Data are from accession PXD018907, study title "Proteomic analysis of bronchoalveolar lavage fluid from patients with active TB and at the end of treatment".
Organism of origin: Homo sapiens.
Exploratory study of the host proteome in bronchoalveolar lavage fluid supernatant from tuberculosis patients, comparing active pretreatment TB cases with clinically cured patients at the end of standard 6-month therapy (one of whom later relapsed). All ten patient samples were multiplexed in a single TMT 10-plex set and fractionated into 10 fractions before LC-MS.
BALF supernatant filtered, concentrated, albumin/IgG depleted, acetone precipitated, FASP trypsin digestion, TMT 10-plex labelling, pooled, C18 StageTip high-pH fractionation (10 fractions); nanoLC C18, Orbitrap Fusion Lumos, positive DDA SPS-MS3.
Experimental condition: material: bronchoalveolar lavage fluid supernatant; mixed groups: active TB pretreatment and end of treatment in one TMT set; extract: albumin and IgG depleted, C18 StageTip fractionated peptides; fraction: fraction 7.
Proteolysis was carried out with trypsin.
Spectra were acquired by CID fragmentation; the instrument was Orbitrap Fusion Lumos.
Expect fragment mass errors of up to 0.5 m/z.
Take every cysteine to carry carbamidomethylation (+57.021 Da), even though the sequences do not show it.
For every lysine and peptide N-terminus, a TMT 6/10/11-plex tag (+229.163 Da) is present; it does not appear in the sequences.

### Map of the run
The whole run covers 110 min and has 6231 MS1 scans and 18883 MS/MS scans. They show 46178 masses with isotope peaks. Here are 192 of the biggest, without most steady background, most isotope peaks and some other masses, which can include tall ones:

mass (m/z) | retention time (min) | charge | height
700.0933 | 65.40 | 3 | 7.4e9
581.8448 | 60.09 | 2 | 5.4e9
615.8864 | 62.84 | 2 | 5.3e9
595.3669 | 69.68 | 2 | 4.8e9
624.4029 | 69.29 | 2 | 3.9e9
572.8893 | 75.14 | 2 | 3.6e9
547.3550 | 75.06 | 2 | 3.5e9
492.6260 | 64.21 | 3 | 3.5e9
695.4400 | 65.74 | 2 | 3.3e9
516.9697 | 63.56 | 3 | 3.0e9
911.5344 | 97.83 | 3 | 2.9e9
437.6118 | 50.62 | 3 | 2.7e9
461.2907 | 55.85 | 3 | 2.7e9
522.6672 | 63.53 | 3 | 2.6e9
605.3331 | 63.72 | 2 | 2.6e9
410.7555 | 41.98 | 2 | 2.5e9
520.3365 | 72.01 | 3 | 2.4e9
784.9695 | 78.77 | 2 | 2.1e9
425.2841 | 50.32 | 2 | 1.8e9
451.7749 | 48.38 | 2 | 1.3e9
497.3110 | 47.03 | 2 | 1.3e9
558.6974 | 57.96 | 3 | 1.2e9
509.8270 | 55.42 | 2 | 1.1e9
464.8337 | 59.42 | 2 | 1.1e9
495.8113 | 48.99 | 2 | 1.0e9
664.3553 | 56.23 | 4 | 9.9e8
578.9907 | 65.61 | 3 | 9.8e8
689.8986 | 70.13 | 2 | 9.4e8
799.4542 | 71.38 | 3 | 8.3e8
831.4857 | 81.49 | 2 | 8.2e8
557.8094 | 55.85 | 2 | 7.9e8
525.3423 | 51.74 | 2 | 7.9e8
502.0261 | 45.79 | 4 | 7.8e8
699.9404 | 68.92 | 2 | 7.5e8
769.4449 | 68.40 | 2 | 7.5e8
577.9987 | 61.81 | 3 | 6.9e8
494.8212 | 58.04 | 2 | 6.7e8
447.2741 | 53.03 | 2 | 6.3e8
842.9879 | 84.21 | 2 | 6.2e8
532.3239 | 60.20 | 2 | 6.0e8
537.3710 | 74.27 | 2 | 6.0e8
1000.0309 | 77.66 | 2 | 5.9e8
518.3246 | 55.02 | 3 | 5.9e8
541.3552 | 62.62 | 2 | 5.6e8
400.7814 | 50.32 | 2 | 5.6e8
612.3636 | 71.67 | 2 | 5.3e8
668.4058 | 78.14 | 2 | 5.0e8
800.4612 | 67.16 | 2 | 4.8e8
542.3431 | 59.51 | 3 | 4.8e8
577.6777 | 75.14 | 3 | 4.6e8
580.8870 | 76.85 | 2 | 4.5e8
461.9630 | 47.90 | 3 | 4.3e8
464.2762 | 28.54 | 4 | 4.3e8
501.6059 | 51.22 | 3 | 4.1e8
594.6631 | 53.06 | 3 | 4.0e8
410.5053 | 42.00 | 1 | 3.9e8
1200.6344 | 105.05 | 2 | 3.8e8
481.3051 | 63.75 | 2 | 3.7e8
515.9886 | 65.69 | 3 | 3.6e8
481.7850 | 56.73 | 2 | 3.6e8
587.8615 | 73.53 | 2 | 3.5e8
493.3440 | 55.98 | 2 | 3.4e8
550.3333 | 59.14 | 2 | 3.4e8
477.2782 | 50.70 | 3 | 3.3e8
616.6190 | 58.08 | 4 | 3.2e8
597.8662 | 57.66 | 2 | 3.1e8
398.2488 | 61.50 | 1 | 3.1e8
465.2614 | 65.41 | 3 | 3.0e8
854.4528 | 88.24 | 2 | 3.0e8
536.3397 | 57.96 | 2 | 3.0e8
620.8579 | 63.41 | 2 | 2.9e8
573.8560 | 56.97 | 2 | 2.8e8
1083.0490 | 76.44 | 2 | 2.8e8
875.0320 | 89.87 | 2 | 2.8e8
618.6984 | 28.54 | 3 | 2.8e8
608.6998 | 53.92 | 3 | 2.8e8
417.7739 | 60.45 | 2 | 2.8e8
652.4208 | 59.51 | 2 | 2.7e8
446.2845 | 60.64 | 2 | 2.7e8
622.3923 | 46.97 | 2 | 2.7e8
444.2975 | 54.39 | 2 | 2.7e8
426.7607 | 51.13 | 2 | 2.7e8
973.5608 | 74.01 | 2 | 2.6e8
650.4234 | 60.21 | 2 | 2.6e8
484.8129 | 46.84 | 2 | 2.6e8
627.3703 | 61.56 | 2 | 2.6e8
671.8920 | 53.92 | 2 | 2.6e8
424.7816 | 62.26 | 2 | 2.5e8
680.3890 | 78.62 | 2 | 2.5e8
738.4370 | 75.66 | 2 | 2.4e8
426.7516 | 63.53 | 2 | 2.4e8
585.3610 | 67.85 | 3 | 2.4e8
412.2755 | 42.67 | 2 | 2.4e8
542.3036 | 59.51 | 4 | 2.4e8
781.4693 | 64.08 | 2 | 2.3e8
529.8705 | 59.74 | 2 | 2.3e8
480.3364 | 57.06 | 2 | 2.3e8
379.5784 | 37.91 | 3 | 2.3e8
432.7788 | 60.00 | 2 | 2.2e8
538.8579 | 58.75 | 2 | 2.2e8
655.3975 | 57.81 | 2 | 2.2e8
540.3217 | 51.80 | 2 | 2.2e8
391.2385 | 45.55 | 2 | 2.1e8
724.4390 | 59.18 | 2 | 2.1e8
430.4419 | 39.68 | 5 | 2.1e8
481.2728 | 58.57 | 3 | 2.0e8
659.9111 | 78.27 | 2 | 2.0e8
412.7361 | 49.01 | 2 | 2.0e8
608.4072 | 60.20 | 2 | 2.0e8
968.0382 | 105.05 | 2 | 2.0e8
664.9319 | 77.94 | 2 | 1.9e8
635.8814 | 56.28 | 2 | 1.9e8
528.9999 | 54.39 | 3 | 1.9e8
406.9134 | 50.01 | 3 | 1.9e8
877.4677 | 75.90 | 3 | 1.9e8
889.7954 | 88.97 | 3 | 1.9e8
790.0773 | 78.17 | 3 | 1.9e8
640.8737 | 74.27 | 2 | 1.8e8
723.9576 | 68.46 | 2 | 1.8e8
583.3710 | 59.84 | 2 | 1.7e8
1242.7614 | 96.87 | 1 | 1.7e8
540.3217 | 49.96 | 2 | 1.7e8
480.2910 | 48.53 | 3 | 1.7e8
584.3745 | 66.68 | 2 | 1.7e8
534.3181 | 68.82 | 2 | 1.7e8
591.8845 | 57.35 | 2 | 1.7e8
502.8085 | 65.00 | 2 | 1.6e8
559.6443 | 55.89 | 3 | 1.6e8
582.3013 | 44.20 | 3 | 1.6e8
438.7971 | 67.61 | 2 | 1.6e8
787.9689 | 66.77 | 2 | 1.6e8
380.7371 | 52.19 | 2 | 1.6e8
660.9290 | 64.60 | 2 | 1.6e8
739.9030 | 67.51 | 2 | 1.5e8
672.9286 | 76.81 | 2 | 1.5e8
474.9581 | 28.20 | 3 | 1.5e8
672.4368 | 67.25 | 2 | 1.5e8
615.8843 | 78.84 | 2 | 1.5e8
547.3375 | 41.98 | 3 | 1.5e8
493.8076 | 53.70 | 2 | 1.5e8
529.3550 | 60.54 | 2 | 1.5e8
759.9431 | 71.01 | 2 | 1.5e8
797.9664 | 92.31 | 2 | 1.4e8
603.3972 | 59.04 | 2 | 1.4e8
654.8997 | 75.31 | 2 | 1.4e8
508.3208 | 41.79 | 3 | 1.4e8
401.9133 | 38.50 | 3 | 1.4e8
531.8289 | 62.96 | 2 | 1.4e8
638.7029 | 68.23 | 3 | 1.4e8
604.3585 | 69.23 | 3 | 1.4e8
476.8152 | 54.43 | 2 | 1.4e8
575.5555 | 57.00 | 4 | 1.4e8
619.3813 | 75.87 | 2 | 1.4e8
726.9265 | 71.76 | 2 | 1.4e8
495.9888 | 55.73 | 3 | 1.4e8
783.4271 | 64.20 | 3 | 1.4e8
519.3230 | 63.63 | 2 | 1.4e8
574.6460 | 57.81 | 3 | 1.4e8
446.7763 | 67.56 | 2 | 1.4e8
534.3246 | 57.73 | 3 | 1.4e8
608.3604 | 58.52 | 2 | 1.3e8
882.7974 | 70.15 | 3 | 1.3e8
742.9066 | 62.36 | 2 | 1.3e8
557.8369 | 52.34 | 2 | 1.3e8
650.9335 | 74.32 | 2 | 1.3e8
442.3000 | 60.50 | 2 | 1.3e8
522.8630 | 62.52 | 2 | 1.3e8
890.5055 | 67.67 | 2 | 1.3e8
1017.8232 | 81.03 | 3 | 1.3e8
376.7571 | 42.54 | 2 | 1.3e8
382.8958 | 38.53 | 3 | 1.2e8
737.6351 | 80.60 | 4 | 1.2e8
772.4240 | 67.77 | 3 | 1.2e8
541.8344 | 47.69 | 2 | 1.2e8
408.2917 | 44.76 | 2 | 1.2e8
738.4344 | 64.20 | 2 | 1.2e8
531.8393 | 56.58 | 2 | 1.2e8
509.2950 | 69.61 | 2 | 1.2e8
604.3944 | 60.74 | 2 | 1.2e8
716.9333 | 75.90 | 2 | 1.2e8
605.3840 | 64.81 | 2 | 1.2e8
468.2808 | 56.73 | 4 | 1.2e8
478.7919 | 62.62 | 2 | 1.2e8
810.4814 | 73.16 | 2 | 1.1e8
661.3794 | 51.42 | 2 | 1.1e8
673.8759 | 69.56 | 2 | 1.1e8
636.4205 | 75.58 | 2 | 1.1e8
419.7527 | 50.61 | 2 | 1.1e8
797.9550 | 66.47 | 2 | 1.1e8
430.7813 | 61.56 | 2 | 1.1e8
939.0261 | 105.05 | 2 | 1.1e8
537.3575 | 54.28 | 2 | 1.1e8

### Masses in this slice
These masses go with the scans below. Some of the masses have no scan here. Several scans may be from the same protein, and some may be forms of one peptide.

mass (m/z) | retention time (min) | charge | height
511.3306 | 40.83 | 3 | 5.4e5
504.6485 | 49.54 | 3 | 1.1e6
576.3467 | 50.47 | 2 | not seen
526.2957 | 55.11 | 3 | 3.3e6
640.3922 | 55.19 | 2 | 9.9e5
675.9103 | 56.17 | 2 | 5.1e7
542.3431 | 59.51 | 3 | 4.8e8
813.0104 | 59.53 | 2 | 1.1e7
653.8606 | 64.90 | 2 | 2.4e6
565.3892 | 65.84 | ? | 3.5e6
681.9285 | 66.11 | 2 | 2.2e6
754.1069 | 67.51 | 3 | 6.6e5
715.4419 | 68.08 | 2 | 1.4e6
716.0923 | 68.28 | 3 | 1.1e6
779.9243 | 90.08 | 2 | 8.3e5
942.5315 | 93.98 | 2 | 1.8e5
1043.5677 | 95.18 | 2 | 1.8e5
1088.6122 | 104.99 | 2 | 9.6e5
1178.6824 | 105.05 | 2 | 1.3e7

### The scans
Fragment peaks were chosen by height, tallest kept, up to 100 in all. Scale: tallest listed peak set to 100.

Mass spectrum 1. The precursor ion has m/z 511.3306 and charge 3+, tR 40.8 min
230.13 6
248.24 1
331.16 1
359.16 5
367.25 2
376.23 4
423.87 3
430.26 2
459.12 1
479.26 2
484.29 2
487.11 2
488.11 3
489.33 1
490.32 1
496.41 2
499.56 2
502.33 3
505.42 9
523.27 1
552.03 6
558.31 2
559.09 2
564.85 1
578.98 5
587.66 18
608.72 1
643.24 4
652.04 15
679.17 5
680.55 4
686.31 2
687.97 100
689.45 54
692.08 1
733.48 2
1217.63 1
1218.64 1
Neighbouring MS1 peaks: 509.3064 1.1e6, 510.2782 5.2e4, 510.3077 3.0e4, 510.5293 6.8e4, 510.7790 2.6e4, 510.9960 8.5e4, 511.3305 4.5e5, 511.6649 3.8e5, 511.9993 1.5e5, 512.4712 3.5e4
Sequence: EAGAQLKK (confident, 99%)
From: Uteroglobin (SCGB1A1, P11684)
Peaks accounted for: b1+ at 359.16, y1+ at 376.23, y3++ at 423.87, b2+ at 430.26, y4++ at 488.11, precursor-H2O+++ at 505.42, y6++ at 552.03, b4+ at 558.31, y7++ at 587.66, b5+ at 686.31, y2+ at 733.48

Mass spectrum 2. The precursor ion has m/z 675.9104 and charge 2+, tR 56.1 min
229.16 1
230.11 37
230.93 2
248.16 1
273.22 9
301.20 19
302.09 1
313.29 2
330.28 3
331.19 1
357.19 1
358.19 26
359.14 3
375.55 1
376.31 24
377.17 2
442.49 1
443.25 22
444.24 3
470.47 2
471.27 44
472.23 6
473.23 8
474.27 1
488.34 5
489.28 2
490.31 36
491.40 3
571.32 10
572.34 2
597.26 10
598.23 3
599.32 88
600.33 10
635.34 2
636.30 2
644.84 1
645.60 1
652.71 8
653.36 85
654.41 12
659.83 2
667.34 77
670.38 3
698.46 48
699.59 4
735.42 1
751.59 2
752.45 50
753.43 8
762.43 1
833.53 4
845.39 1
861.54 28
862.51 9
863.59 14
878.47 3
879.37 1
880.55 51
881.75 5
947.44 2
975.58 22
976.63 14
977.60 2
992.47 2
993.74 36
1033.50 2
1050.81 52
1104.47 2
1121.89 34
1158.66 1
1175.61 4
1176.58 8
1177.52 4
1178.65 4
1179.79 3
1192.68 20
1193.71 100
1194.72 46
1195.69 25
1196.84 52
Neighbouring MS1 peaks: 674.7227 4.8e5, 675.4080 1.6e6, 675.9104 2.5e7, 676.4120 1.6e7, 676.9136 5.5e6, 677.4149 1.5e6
Sequence: AGLQVYNK (confident, 99%)
From: CD59 glycoprotein (CD59, P13987)
Peaks accounted for: a1+ at 273.22, b1+ at 301.20, a2+ at 330.28, b2+ at 358.19, b2+ isotope at 359.14, y1+ at 376.31, y1+ isotope at 377.17, a3+ at 443.25, b3+ at 471.27, y2-NH3+ at 473.23, y2-NH3+ isotope at 474.27, y2+ at 490.31, y2+ isotope at 491.40, b4+ at 599.32, b4+ isotope at 600.33, y3-NH3+ at 636.30, y3+ at 653.36, y3+ isotope at 654.41, precursor-H2O++ at 667.34, a5+ at 670.38, b5+ at 698.46, b5+ isotope at 699.59, y4+ at 752.45, y4+ isotope at 753.43, a6+ at 833.53, b6+ at 861.54, b6+ isotope at 862.51, y5-NH3+ at 863.59, y5+ at 880.55, b7+ at 975.58, b7+ isotope at 976.63, y6+ at 993.74, y7-NH3+ at 1033.50, y7+ at 1050.81

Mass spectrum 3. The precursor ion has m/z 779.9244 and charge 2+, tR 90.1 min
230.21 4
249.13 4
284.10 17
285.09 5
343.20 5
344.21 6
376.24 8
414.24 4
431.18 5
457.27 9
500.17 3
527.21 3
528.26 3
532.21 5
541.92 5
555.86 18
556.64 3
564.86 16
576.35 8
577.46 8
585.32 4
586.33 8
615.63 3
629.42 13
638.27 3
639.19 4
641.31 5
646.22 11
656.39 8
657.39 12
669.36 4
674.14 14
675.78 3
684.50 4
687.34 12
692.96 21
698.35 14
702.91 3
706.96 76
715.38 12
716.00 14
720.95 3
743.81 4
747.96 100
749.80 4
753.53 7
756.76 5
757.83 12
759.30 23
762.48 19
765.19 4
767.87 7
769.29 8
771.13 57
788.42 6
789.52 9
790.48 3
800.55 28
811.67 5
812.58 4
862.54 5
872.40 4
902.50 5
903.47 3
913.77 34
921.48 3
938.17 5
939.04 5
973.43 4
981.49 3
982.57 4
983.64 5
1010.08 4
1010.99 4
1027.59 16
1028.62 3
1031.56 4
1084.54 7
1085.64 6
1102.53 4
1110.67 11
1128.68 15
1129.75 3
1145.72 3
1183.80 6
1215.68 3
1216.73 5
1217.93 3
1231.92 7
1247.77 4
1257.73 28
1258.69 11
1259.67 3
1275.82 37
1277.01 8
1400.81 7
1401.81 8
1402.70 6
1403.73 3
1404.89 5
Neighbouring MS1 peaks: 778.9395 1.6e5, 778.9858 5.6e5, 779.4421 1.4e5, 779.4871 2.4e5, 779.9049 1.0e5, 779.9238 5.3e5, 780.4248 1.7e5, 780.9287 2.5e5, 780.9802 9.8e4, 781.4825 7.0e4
Sequence: NIETIINTFHQ (confident, 99%)
From: Protein S100-A9 (S100A9, P06702)
Peaks accounted for: y2+ at 284.10, b1+ at 344.21, y3-NH3+ at 414.24, y3+ at 431.18, b2+ at 457.27, y4+ at 532.21, b3+ at 586.33, y5+ at 646.22, b4-H2O+ at 669.36, b4+ at 687.34, b10++ at 706.96, y6+ at 759.30, precursor-H2O++ at 771.13, b5+ at 800.55, y7+ at 872.40, b6+ at 913.77, y8+ at 973.43, b7+ at 1027.59, b7+ isotope at 1028.62, y9-H2O+ at 1084.54, y9+ at 1102.53, b8-H2O+ at 1110.67, b8+ at 1128.68, b8+ isotope at 1129.75, y10+ at 1215.68, b9-H2O+ at 1257.73, b9+ at 1275.82, b9+ isotope at 1277.01

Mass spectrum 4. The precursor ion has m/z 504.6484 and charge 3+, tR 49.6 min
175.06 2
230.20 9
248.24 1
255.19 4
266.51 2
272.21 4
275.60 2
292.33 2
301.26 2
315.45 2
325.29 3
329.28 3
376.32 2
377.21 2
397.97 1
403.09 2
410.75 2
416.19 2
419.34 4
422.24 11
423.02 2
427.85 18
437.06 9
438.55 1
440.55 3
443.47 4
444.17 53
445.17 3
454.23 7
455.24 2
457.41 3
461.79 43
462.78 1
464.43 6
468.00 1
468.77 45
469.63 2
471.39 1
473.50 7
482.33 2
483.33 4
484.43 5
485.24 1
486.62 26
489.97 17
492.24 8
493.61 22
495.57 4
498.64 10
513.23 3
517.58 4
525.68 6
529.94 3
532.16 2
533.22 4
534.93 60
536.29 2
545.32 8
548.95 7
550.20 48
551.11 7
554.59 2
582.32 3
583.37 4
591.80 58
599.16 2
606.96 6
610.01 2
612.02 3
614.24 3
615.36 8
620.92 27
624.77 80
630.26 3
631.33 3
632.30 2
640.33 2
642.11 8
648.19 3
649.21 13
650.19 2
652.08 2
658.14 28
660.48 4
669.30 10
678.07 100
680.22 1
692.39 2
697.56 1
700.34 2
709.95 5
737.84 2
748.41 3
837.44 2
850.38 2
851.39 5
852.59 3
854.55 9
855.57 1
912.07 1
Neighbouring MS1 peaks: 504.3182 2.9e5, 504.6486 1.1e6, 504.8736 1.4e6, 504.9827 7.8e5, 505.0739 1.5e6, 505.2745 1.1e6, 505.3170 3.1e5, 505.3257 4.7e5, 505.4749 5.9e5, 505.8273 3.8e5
Sequence: VDTLPQKPR (confident, 99%)
From: Uteroglobin (SCGB1A1, P11684)
Peaks accounted for: y2+ at 272.21, b1+ at 329.28, y5++ at 427.85, b2+ at 444.17, b2+ isotope at 445.17, y6++ at 484.43, precursor-H2O+++ at 498.64, y7++ at 534.93, b3+ at 545.32, b7++ at 620.92, b4+ at 658.14, b8++ at 669.30, y5+ at 854.55, y5+ isotope at 855.57

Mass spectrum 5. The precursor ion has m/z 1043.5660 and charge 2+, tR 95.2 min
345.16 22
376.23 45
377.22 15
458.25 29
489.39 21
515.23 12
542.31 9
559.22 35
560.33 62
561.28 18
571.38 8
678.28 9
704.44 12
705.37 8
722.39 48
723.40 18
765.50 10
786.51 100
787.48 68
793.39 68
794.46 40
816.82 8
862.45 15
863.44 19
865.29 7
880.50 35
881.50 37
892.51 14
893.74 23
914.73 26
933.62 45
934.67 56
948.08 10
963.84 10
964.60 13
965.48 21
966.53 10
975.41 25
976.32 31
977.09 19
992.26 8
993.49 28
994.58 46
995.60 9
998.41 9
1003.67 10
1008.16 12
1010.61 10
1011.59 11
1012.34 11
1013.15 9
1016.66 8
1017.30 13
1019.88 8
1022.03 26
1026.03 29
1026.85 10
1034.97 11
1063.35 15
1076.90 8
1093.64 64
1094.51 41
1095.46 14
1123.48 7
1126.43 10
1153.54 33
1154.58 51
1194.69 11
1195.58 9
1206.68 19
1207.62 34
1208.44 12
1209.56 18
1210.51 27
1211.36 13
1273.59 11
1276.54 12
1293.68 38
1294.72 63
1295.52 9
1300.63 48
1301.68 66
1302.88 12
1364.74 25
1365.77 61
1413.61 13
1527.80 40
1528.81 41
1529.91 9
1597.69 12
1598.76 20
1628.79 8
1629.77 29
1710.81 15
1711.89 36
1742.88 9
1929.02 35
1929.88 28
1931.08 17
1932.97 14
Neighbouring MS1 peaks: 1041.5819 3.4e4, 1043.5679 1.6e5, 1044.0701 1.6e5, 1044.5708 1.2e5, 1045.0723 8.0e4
Sequence: DLTYASLCFPEAIK (confident, 99%)
From: Polyunsaturated fatty acid 5-lipoxygenase (ALOX5, P09917)
Peaks accounted for: b1+ at 345.16, y1+ at 376.23, y1+ isotope at 377.22, b2+ at 458.25, y2+ at 489.39, y3-H2O+ or b3-NH3+ at 542.31, b3+ at 559.22, y3+ at 560.33, y3+ isotope at 561.28, b4-H2O+ at 704.44, b4+ at 722.39, b4+ isotope at 723.40, a5+ at 765.50, y5+ at 786.51, b5+ at 793.39, b5+ isotope at 794.46, b6-H2O+ at 862.45, b6+ at 880.50, y6+ at 933.62, b7+ at 993.49, y7+ at 1093.64, y7+ isotope at 1094.51, b8+ at 1153.54, y8+ at 1206.68, y9+ at 1293.68, b9+ at 1300.63, y10+ at 1364.74, y11+ at 1527.80, y11+ isotope at 1528.81, b12+ at 1597.69, y12+ at 1628.79, b13+ at 1710.81

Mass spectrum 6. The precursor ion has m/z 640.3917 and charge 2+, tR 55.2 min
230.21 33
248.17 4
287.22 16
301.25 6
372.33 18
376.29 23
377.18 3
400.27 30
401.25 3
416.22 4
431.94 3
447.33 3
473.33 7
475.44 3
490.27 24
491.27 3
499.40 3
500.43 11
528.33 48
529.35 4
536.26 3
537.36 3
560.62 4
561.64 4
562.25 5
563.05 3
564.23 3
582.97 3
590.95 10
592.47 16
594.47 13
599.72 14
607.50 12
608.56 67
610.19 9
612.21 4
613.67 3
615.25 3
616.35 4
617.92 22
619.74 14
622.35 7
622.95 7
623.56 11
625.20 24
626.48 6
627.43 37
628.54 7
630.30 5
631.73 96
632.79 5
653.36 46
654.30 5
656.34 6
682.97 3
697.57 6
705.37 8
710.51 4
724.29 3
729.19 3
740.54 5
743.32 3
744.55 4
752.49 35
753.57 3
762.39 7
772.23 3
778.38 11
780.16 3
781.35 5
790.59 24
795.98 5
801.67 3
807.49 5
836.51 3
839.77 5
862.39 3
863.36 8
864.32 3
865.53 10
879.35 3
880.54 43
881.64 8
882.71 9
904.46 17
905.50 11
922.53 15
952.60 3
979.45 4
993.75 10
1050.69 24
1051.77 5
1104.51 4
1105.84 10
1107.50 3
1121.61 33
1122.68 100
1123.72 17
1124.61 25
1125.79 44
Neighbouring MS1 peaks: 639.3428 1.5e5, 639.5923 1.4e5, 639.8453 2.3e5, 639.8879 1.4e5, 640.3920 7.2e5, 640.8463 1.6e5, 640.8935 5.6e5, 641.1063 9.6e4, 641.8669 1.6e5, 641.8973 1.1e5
Relative to scan 2, this peptide measures about 71.04 Da lighter. Recurring here: that scan's y1+, y2+, y3+, y4+, y5+ and y6+. Moved by the same mass: scan 2's b2+ to 287.22 (b1+ here), b3+ to 400.27 (b2+ here), b4+ to 528.33 (b3+ here), b5+ to 627.43 (b4+ here), b6+ to 790.59 (b5+ here).
Sequence: GLQVYNK (confident, 99%)
From: CD59 glycoprotein (CD59, P13987)
Peaks accounted for: b1+ at 287.22, a2+ at 372.33, y1+ at 376.29, y1+ isotope at 377.18, b2+ at 400.27, b2+ isotope at 401.25, y2-NH3+ at 473.33, y2+ at 490.27, y2+ isotope at 491.27, a3+ at 500.43, b3+ at 528.33, b3+ isotope at 529.35, b4+ at 627.43, b4+ isotope at 628.54, precursor-H2O++ at 631.73, y3+ at 653.36, y3+ isotope at 654.30, y4+ at 752.49, y4+ isotope at 753.57, b5+ at 790.59, y5+ at 880.54, y5+ isotope at 881.64, b6+ at 904.46, b6+ isotope at 905.50, y6+ at 993.75

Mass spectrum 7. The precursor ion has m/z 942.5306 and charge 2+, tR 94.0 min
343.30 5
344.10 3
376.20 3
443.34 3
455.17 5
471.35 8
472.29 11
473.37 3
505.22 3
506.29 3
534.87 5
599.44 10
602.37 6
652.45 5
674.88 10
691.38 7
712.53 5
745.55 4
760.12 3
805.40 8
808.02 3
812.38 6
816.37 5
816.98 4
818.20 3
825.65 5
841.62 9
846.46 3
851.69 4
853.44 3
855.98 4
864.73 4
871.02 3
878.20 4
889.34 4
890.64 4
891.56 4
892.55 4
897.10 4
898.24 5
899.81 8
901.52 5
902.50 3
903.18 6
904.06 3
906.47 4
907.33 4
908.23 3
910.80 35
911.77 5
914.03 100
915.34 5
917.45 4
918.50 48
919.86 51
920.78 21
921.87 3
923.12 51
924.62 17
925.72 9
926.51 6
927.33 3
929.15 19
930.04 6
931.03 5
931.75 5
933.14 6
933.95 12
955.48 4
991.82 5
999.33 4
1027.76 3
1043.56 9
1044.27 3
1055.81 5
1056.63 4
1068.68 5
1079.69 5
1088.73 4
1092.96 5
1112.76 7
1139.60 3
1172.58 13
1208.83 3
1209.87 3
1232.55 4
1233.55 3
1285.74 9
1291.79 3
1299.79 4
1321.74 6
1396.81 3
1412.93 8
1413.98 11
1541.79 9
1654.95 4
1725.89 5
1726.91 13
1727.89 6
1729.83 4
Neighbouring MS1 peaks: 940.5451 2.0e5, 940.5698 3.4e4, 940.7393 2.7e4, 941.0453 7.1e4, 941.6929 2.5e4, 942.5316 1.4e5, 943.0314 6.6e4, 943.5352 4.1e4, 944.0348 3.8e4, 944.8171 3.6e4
Sequence: IQQIENLACIPSLR (confident, 99%)
From: Leucine-rich repeat-containing protein 46 (LRRC46, Q96FV0)
Peaks accounted for: b1+ at 343.30, a2+ at 443.34, b2+ at 471.35, y4+ at 472.29, y4+ isotope at 473.37, b3+ at 599.44, b4+ at 712.53, y6+ at 745.55, y7+ at 816.37, b5+ at 841.62, b6+ at 955.48, y9+ at 1043.56, b7+ at 1068.68, b8+ at 1139.60, y10+ at 1172.58, y11+ at 1285.74, b9+ at 1299.79, y12-NH3+ at 1396.81, b10+ at 1412.93, y12+ at 1413.98, y13+ at 1541.79

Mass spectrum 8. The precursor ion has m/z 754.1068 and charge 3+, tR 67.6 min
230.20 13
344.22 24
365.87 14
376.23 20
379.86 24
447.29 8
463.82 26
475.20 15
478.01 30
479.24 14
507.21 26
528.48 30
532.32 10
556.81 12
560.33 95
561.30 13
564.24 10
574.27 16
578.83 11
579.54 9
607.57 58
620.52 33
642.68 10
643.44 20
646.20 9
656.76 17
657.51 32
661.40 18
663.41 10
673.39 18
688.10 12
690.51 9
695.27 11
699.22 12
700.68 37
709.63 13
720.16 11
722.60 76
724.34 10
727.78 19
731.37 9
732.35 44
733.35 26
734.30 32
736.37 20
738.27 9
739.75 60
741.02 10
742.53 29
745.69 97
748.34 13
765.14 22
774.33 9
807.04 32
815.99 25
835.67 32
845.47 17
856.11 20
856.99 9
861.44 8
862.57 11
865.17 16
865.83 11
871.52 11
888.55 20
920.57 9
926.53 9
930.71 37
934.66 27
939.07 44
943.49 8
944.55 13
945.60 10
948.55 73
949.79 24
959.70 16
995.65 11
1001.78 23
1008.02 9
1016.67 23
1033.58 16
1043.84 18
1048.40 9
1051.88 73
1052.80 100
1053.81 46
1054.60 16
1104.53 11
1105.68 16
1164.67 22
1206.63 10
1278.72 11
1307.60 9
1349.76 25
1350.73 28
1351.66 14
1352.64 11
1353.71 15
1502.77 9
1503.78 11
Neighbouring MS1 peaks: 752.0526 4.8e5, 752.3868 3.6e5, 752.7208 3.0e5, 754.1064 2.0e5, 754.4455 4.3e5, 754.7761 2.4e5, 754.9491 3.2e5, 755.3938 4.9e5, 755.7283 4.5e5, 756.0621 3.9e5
Sequence: NGKPVTTGVSETVFLPR (confident, 99%)
From: HLA class II histocompatibility antigen, DR alpha chain (HLA-DRA, P01903)
Peaks accounted for: b1+ at 344.22, b3++ at 379.86, b5++ at 478.01, b6++ at 528.48, y4+ at 532.32, b7++ at 578.83, b8++ at 607.57, b10++ at 700.68, y6+ at 732.35, y6+ isotope at 733.35, precursor-H2O+++ at 748.34, b11++ at 765.14, y7+ at 861.44, b13++ at 865.17, y15++ at 930.71, y8+ at 948.55, b16++ at 1043.84, y10+ at 1104.53, y14+ at 1502.77

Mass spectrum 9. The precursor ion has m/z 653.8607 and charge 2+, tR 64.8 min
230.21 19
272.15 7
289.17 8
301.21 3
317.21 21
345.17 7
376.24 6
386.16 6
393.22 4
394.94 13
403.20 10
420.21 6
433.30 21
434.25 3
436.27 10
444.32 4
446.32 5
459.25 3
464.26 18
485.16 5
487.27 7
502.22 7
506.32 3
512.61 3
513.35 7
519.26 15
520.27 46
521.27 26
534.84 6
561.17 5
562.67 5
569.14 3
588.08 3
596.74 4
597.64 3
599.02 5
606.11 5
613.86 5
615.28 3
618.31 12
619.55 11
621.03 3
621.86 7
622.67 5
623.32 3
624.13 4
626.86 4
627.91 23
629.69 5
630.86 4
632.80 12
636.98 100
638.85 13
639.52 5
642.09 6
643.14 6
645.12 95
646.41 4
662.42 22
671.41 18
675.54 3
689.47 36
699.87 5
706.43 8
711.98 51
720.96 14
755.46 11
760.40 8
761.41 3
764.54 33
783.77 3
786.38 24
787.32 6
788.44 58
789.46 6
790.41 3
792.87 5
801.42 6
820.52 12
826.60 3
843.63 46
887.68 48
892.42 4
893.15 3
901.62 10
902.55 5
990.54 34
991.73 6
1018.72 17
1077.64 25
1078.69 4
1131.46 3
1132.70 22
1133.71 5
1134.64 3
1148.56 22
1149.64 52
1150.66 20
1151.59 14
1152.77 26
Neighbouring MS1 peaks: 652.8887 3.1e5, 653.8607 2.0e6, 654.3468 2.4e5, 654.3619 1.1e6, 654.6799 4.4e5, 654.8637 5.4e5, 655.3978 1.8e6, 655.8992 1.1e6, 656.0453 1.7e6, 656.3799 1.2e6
Sequence: SFGPAVVMNR (confident, 99%)
From: Aquaporin-5 (AQP5, P55064)
Peaks accounted for: y2-NH3+ at 272.15, y2+ or a1+ at 289.17, b1+ at 317.21, y3-NH3+ at 403.20, y3+ at 420.21, a2+ at 436.27, b2-H2O+ at 446.32, b2+ at 464.26, y4-NH3+ at 502.22, y4+ at 519.26, y5+ or b4+ at 618.31, precursor-H2O++ at 645.12, b5-H2O+ at 671.41, y6+ at 689.47, y7+ at 786.38, y7+ isotope at 787.32, b6+ at 788.44, b6+ isotope at 789.46, y8+ at 843.63, b7+ at 887.68, y9+ at 990.54, y9+ isotope at 991.73, b8+ at 1018.72, b9+ at 1132.70, b9+ isotope at 1133.71

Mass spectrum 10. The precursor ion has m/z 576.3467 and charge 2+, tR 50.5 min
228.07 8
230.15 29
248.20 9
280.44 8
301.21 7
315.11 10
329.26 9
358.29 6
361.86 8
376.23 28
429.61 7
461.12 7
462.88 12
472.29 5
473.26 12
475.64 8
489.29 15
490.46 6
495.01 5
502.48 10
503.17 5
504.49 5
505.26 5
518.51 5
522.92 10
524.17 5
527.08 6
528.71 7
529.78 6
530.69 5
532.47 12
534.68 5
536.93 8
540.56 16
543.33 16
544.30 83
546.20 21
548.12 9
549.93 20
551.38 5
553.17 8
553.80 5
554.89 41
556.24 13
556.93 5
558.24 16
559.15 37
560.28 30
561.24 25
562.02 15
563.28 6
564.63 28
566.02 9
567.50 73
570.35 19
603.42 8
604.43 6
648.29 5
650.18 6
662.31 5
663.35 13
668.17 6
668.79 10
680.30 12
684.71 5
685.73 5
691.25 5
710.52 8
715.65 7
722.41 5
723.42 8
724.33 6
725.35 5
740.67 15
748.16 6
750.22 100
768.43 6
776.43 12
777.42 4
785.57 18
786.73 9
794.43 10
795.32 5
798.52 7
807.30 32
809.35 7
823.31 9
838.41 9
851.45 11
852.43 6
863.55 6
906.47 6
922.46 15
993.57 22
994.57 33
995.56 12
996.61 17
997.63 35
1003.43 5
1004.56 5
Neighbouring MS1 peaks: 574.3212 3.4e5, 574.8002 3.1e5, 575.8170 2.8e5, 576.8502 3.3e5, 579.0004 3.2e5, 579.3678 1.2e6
Sequence: AGMSSLK (doubtful, 35%)
From: T-complex protein 1 subunit zeta (CCT6A, P40227) (or a close relative), if the peptide is right
Peaks accounted for: b1+ at 301.21, y1+ at 376.23, y2+ or b3+ at 489.29, b4-H2O+ or y3-H2O+ at 558.24, precursor-H2O++ at 567.50, y4+ or b5+ at 663.35, b6+ at 776.43, y5+ at 794.43, y5+ isotope at 795.32, y6+ at 851.45, y6+ isotope at 852.43

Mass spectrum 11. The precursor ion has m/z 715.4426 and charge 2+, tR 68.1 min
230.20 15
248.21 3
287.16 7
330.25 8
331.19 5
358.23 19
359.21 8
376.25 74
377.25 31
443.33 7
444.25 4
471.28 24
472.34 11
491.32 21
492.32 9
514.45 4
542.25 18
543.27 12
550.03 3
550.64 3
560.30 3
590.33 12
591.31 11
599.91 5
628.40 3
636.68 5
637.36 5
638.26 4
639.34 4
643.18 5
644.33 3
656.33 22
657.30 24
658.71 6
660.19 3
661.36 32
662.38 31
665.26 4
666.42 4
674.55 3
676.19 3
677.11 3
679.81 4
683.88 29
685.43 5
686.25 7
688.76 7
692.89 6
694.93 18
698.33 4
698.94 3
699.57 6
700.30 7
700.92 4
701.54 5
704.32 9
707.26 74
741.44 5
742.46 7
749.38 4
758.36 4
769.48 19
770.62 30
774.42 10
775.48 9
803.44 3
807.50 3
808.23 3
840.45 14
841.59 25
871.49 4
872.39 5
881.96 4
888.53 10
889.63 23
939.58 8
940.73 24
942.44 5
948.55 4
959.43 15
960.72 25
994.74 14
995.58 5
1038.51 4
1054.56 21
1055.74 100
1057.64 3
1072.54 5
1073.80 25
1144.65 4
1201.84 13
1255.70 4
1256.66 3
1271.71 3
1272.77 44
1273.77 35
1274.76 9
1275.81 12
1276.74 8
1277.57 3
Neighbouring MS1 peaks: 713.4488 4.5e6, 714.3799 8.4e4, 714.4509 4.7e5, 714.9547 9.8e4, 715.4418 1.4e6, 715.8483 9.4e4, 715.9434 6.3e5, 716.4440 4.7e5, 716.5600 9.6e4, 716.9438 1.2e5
Sequence: GALANIAVDK (confident, 99%)
From: HLA class II histocompatibility antigen, DR alpha chain (HLA-DRA, P01903)
Peaks accounted for: b1+ at 287.16, a2+ at 330.25, b2+ at 358.23, y1+ at 376.25, a3+ at 443.33, b3+ at 471.28, y2+ at 491.32, y2+ isotope at 492.32, b4+ at 542.25, y3+ at 590.33, a5+ at 628.40, b5+ at 656.33, y4+ at 661.36, precursor-NH3++ at 707.26, a6+ at 741.44, b6+ at 769.48, y5+ at 774.42, b7+ at 840.45, y6-NH3+ at 871.49, y6+ at 888.53, b8+ at 939.58, y7+ at 959.43, b9+ at 1054.56, y8+ at 1072.54

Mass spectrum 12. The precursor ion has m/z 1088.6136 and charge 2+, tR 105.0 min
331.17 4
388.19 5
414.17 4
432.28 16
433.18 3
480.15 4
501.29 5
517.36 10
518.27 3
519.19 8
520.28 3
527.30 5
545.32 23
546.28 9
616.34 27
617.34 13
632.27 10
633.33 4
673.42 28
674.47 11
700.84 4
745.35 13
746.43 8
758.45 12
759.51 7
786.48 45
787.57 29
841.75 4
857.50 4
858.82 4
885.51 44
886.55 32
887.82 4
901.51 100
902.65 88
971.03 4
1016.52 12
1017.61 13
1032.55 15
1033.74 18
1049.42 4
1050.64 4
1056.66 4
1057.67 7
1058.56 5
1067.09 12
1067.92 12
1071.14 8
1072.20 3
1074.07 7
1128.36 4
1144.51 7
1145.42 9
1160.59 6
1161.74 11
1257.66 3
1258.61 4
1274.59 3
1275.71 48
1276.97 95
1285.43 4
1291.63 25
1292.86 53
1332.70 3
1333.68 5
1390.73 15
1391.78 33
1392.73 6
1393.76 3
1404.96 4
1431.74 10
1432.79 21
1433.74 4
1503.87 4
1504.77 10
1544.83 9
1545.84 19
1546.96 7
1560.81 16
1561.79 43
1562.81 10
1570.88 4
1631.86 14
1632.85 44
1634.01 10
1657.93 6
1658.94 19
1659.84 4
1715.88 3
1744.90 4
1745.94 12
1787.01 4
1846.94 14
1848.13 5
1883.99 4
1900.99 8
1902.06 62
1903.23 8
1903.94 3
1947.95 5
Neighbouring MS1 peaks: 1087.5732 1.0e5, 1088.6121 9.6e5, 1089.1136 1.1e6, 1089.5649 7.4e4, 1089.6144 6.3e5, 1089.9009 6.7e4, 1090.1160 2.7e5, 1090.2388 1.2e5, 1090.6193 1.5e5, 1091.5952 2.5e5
Sequence: TTIAGLVFQDGVILGADTR (confident, 99%)
From: Proteasome subunit beta type-10 (PSMB10, P40306)
Peaks accounted for: b1+ at 331.17, b2-H2O+ at 414.17, b2+ at 432.28, b2+ isotope at 433.18, y5-H2O+ at 501.29, a3+ at 517.36, y5+ at 519.19, y5+ isotope at 520.28, b3-H2O+ at 527.30, b3+ at 545.32, b3+ isotope at 546.28, b4+ at 616.34, b4+ isotope at 617.34, y6+ at 632.27, y6+ isotope at 633.33, b5+ at 673.42, b5+ isotope at 674.47, y7+ at 745.35, y7+ isotope at 746.43, a6+ at 758.45, b6+ at 786.48, b6+ isotope at 787.57, a7+ at 857.50, b7+ at 885.51, b7+ isotope at 886.55, y9+ at 901.51, y10+ at 1016.52, b8+ at 1032.55, y11+ at 1144.51, b9+ at 1160.59, b10-H2O+ at 1257.66, b10-NH3+ at 1258.61, y12-NH3+ at 1274.59, b10+ at 1275.71, y12+ at 1291.63, b11+ at 1332.70, y13+ at 1390.73, b12+ at 1431.74, y14+ at 1503.87, b13+ at 1544.83, y15+ at 1560.81, y16+ at 1631.86, b14+ at 1657.93, y17+ at 1744.90, b17-NH3+ at 1883.99, b17+ at 1900.99

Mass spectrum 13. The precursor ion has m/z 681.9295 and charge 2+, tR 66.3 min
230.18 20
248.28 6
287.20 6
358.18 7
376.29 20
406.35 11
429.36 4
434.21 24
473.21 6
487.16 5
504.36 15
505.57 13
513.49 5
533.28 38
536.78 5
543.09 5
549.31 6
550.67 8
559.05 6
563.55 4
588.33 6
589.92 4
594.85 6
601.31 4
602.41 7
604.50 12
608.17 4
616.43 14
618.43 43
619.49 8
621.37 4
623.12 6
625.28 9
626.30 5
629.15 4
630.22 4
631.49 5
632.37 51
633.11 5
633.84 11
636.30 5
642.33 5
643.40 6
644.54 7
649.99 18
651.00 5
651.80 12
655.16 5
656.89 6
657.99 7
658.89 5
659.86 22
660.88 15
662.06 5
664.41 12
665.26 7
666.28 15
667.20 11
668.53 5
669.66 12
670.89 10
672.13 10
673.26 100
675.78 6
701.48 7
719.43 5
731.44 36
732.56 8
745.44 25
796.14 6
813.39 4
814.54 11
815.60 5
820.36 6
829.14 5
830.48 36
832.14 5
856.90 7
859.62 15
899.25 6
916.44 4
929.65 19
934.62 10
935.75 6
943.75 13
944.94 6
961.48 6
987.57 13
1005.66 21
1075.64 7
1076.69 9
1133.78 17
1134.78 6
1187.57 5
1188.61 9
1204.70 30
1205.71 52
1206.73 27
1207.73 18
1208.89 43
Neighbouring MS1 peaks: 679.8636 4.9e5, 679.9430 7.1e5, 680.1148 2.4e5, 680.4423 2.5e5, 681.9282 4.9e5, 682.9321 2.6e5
Sequence: GFVVINQK (confident, 99%)
From: T-complex protein 1 subunit zeta (CCT6A, P40227) (or a close relative)
Peaks accounted for: b1+ at 287.20, y1+ at 376.29, a2+ at 406.35, b2+ at 434.21, y2+ at 504.36, b3+ at 533.28, y3-NH3+ at 601.31, y3+ at 618.43, y3+ isotope at 619.49, b4+ at 632.37, precursor-H2O++ at 673.26, y4+ at 731.44, y4+ isotope at 732.56, b5+ at 745.44, y5+ at 830.48, b6+ at 859.62, y6+ at 929.65, b7+ at 987.57, y7+ at 1076.69

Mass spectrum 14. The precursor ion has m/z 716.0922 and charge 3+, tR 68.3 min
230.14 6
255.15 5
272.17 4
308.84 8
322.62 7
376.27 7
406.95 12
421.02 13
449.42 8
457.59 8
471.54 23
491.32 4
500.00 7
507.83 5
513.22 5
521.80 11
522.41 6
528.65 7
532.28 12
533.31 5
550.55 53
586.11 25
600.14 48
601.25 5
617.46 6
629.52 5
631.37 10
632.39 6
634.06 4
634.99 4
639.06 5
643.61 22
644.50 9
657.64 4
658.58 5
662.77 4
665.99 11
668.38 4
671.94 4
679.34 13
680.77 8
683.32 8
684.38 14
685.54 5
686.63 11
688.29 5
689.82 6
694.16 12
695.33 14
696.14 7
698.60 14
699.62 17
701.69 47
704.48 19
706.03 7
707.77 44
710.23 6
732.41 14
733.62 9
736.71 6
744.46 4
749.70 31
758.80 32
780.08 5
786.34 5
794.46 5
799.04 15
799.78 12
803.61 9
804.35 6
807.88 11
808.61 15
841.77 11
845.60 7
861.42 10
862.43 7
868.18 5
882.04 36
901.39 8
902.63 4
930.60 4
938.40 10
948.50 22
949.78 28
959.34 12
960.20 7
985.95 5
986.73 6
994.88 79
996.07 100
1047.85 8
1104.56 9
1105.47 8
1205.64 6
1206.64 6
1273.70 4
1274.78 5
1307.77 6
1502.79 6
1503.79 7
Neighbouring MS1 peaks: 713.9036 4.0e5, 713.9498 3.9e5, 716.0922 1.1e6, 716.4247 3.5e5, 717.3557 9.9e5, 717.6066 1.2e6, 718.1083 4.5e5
Relative to scan 8, this peptide measures about 114.04 Da lighter. The peaks in common include scan 8's y4+, y6+, y7+, y8+, y10+ and y14+. Shifted by that mass, divided by the ion's charge: scan 8's b5++ to 421.02 (b4++ here), b6++ to 471.54 (b5++ here), b7++ to 521.80 (b6++ here), b8++ to 550.55 (b7++ here), b10++ to 643.61 (b9++ here).
Sequence: GKPVTTGVSETVFLPR (confident, 99%)
From: HLA class II histocompatibility antigen, DR alpha chain (HLA-DRA, P01903)
Peaks accounted for: y2-NH3+ at 255.15, y2+ at 272.17, b4++ at 421.02, b5++ at 471.54, b6++ at 521.80, y4+ at 532.28, y4+ isotope at 533.31, b7++ at 550.55, b8++ at 600.14, y5+ at 631.37, b9++ at 643.61, b10++ at 707.77, y6+ at 732.41, b11-H2O++ at 749.70, b11++ at 758.80, b12-H2O++ at 799.04, b12++ at 807.88, y7+ at 861.42, y7+ isotope at 862.43, b14++ at 938.40, y8+ at 948.50, b15++ at 986.73, y10+ at 1104.56, y11+ at 1205.64, y14+ at 1502.79

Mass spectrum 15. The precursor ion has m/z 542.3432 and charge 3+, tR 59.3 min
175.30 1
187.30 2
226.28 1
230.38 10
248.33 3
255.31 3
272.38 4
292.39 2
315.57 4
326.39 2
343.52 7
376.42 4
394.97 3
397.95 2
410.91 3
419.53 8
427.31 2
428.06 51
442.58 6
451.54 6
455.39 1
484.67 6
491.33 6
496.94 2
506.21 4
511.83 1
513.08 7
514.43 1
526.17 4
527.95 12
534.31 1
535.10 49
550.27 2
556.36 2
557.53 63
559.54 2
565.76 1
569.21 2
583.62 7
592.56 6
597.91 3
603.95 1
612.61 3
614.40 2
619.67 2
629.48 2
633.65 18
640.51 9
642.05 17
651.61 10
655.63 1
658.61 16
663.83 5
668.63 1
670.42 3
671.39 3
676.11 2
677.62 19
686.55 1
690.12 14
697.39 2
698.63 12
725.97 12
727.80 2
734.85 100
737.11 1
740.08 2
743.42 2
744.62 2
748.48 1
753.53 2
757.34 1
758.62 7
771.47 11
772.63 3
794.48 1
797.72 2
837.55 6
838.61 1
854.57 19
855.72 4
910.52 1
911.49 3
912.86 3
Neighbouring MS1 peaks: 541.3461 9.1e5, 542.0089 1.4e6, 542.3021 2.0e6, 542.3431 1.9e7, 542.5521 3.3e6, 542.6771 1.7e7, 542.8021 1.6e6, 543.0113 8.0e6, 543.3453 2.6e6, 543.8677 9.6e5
Relative to scan 4, the neutral mass is about 113.08 Da heavier. Recurring here: that scan's y2+, y5+, y5++, y6++ and y7++. Shifted by that mass, divided by the ion's charge: scan 4's b1+ to 442.58 (b2+ here), b2+ to 557.53 (b3+ here), b3+ to 658.61 (b4+ here), b4+ to 771.47 (b5+ here), b7++ to 677.62 (b8++ here).
Sequence: LVDTLPQKPR (confident, 99%)
From: Uteroglobin (SCGB1A1, P11684)
Peaks accounted for: y2-NH3+ at 255.31, y2+ at 272.38, b1+ at 343.52, y5++ at 428.06, b2+ at 442.58, y6++ at 484.67, y7++ at 535.10, b3+ at 557.53, y8++ at 592.56, b4-H2O+ at 640.51, y9++ at 642.05, b4+ at 658.61, b8++ at 677.62, b9++ at 725.97, b5+ at 771.47, b5+ isotope at 772.63, y5+ at 854.57, y5+ isotope at 855.72

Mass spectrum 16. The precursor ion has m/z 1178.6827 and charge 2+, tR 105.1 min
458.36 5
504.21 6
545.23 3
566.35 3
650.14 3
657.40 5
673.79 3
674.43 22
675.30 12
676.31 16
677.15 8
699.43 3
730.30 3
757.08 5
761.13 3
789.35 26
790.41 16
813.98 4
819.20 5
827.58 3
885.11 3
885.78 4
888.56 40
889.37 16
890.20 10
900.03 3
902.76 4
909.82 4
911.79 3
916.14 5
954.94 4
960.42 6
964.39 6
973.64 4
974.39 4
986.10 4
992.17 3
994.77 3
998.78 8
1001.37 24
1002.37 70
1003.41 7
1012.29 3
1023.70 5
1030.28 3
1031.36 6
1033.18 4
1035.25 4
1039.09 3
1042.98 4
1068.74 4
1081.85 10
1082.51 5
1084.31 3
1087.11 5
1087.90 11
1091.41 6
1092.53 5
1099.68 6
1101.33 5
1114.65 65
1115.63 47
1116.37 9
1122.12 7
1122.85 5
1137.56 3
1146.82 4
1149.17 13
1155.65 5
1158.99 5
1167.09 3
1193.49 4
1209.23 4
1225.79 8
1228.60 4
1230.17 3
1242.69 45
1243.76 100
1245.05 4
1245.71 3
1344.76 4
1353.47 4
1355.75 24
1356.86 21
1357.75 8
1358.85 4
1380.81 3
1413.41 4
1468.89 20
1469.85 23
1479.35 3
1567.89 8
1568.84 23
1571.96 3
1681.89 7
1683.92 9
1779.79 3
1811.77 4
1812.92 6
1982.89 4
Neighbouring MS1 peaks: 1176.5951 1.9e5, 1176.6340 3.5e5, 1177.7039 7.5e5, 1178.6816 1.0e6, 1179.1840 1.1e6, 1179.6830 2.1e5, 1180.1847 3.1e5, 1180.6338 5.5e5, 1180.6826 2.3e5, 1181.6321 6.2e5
Sequence: DLSMIVLLPNEIDGLQK (confident, 99%)
From: Serpin B3 (SERPINB3, P29508) (or a close relative)
Peaks accounted for: b2+ at 458.36, y2+ at 504.21, b3+ at 545.23, y4-NH3+ at 657.40, y4+ at 674.43, y4+ isotope at 675.30, b4+ at 676.31, b4+ isotope at 677.15, y5+ or b5+ at 789.35, b6+ at 888.56, b6+ isotope at 889.37, a7+ at 973.64, b7+ at 1001.37, b8+ at 1114.65, b8+ isotope at 1115.63, y9+ at 1242.69, y10+ at 1355.75, y10+ isotope at 1356.86, y11+ at 1468.89

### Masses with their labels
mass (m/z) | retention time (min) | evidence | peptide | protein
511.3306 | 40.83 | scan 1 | EAGAQLKK | SCGB1A1
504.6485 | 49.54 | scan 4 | VDTLPQKPR | SCGB1A1
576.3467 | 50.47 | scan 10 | AGMSSLK (only a guess) | CCT6A (or a close relative), if the peptide is right
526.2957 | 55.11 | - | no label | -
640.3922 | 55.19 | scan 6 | GLQVYNK | CD59
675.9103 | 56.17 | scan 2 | AGLQVYNK | CD59
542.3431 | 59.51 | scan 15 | LVDTLPQKPR | SCGB1A1
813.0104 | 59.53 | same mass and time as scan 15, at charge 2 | LVDTLPQKPR | SCGB1A1
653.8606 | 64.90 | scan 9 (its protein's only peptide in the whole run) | SFGPAVVMNR | AQP5 (rests on one peptide)
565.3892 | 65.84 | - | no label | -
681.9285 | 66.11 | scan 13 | GFVVINQK | CCT6A (or a close relative)
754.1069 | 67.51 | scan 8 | NGKPVTTGVSETVFLPR | HLA-DRA
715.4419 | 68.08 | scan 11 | GALANIAVDK | HLA-DRA
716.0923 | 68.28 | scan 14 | GKPVTTGVSETVFLPR | HLA-DRA
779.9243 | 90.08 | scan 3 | NIETIINTFHQ | S100A9
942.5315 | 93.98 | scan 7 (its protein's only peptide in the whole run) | IQQIENLACIPSLR | LRRC46 (rests on one peptide)
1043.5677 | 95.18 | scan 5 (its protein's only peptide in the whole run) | DLTYASLCFPEAIK | ALOX5 (rests on one peptide)
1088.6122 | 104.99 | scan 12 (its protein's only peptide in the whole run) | TTIAGLVFQDGVILGADTR | PSMB10 (rests on one peptide)
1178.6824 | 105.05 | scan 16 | DLSMIVLLPNEIDGLQK | SERPINB3 (or a close relative)

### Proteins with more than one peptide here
- Scans 1, 4 and 15: 3 peptides of Uteroglobin (SCGB1A1, P11684). These scans cover residues 57-74 of its 91 residues.
- Scans 2 and 6: 2 peptides of CD59 glycoprotein (CD59, P13987). These scans cover residues 56-63 of its 128 residues.
- Scans 8, 11 and 14: 3 peptides of HLA class II histocompatibility antigen, DR alpha chain (HLA-DRA, P01903). These scans cover residues 83-92 and 149-165 of its 254 residues.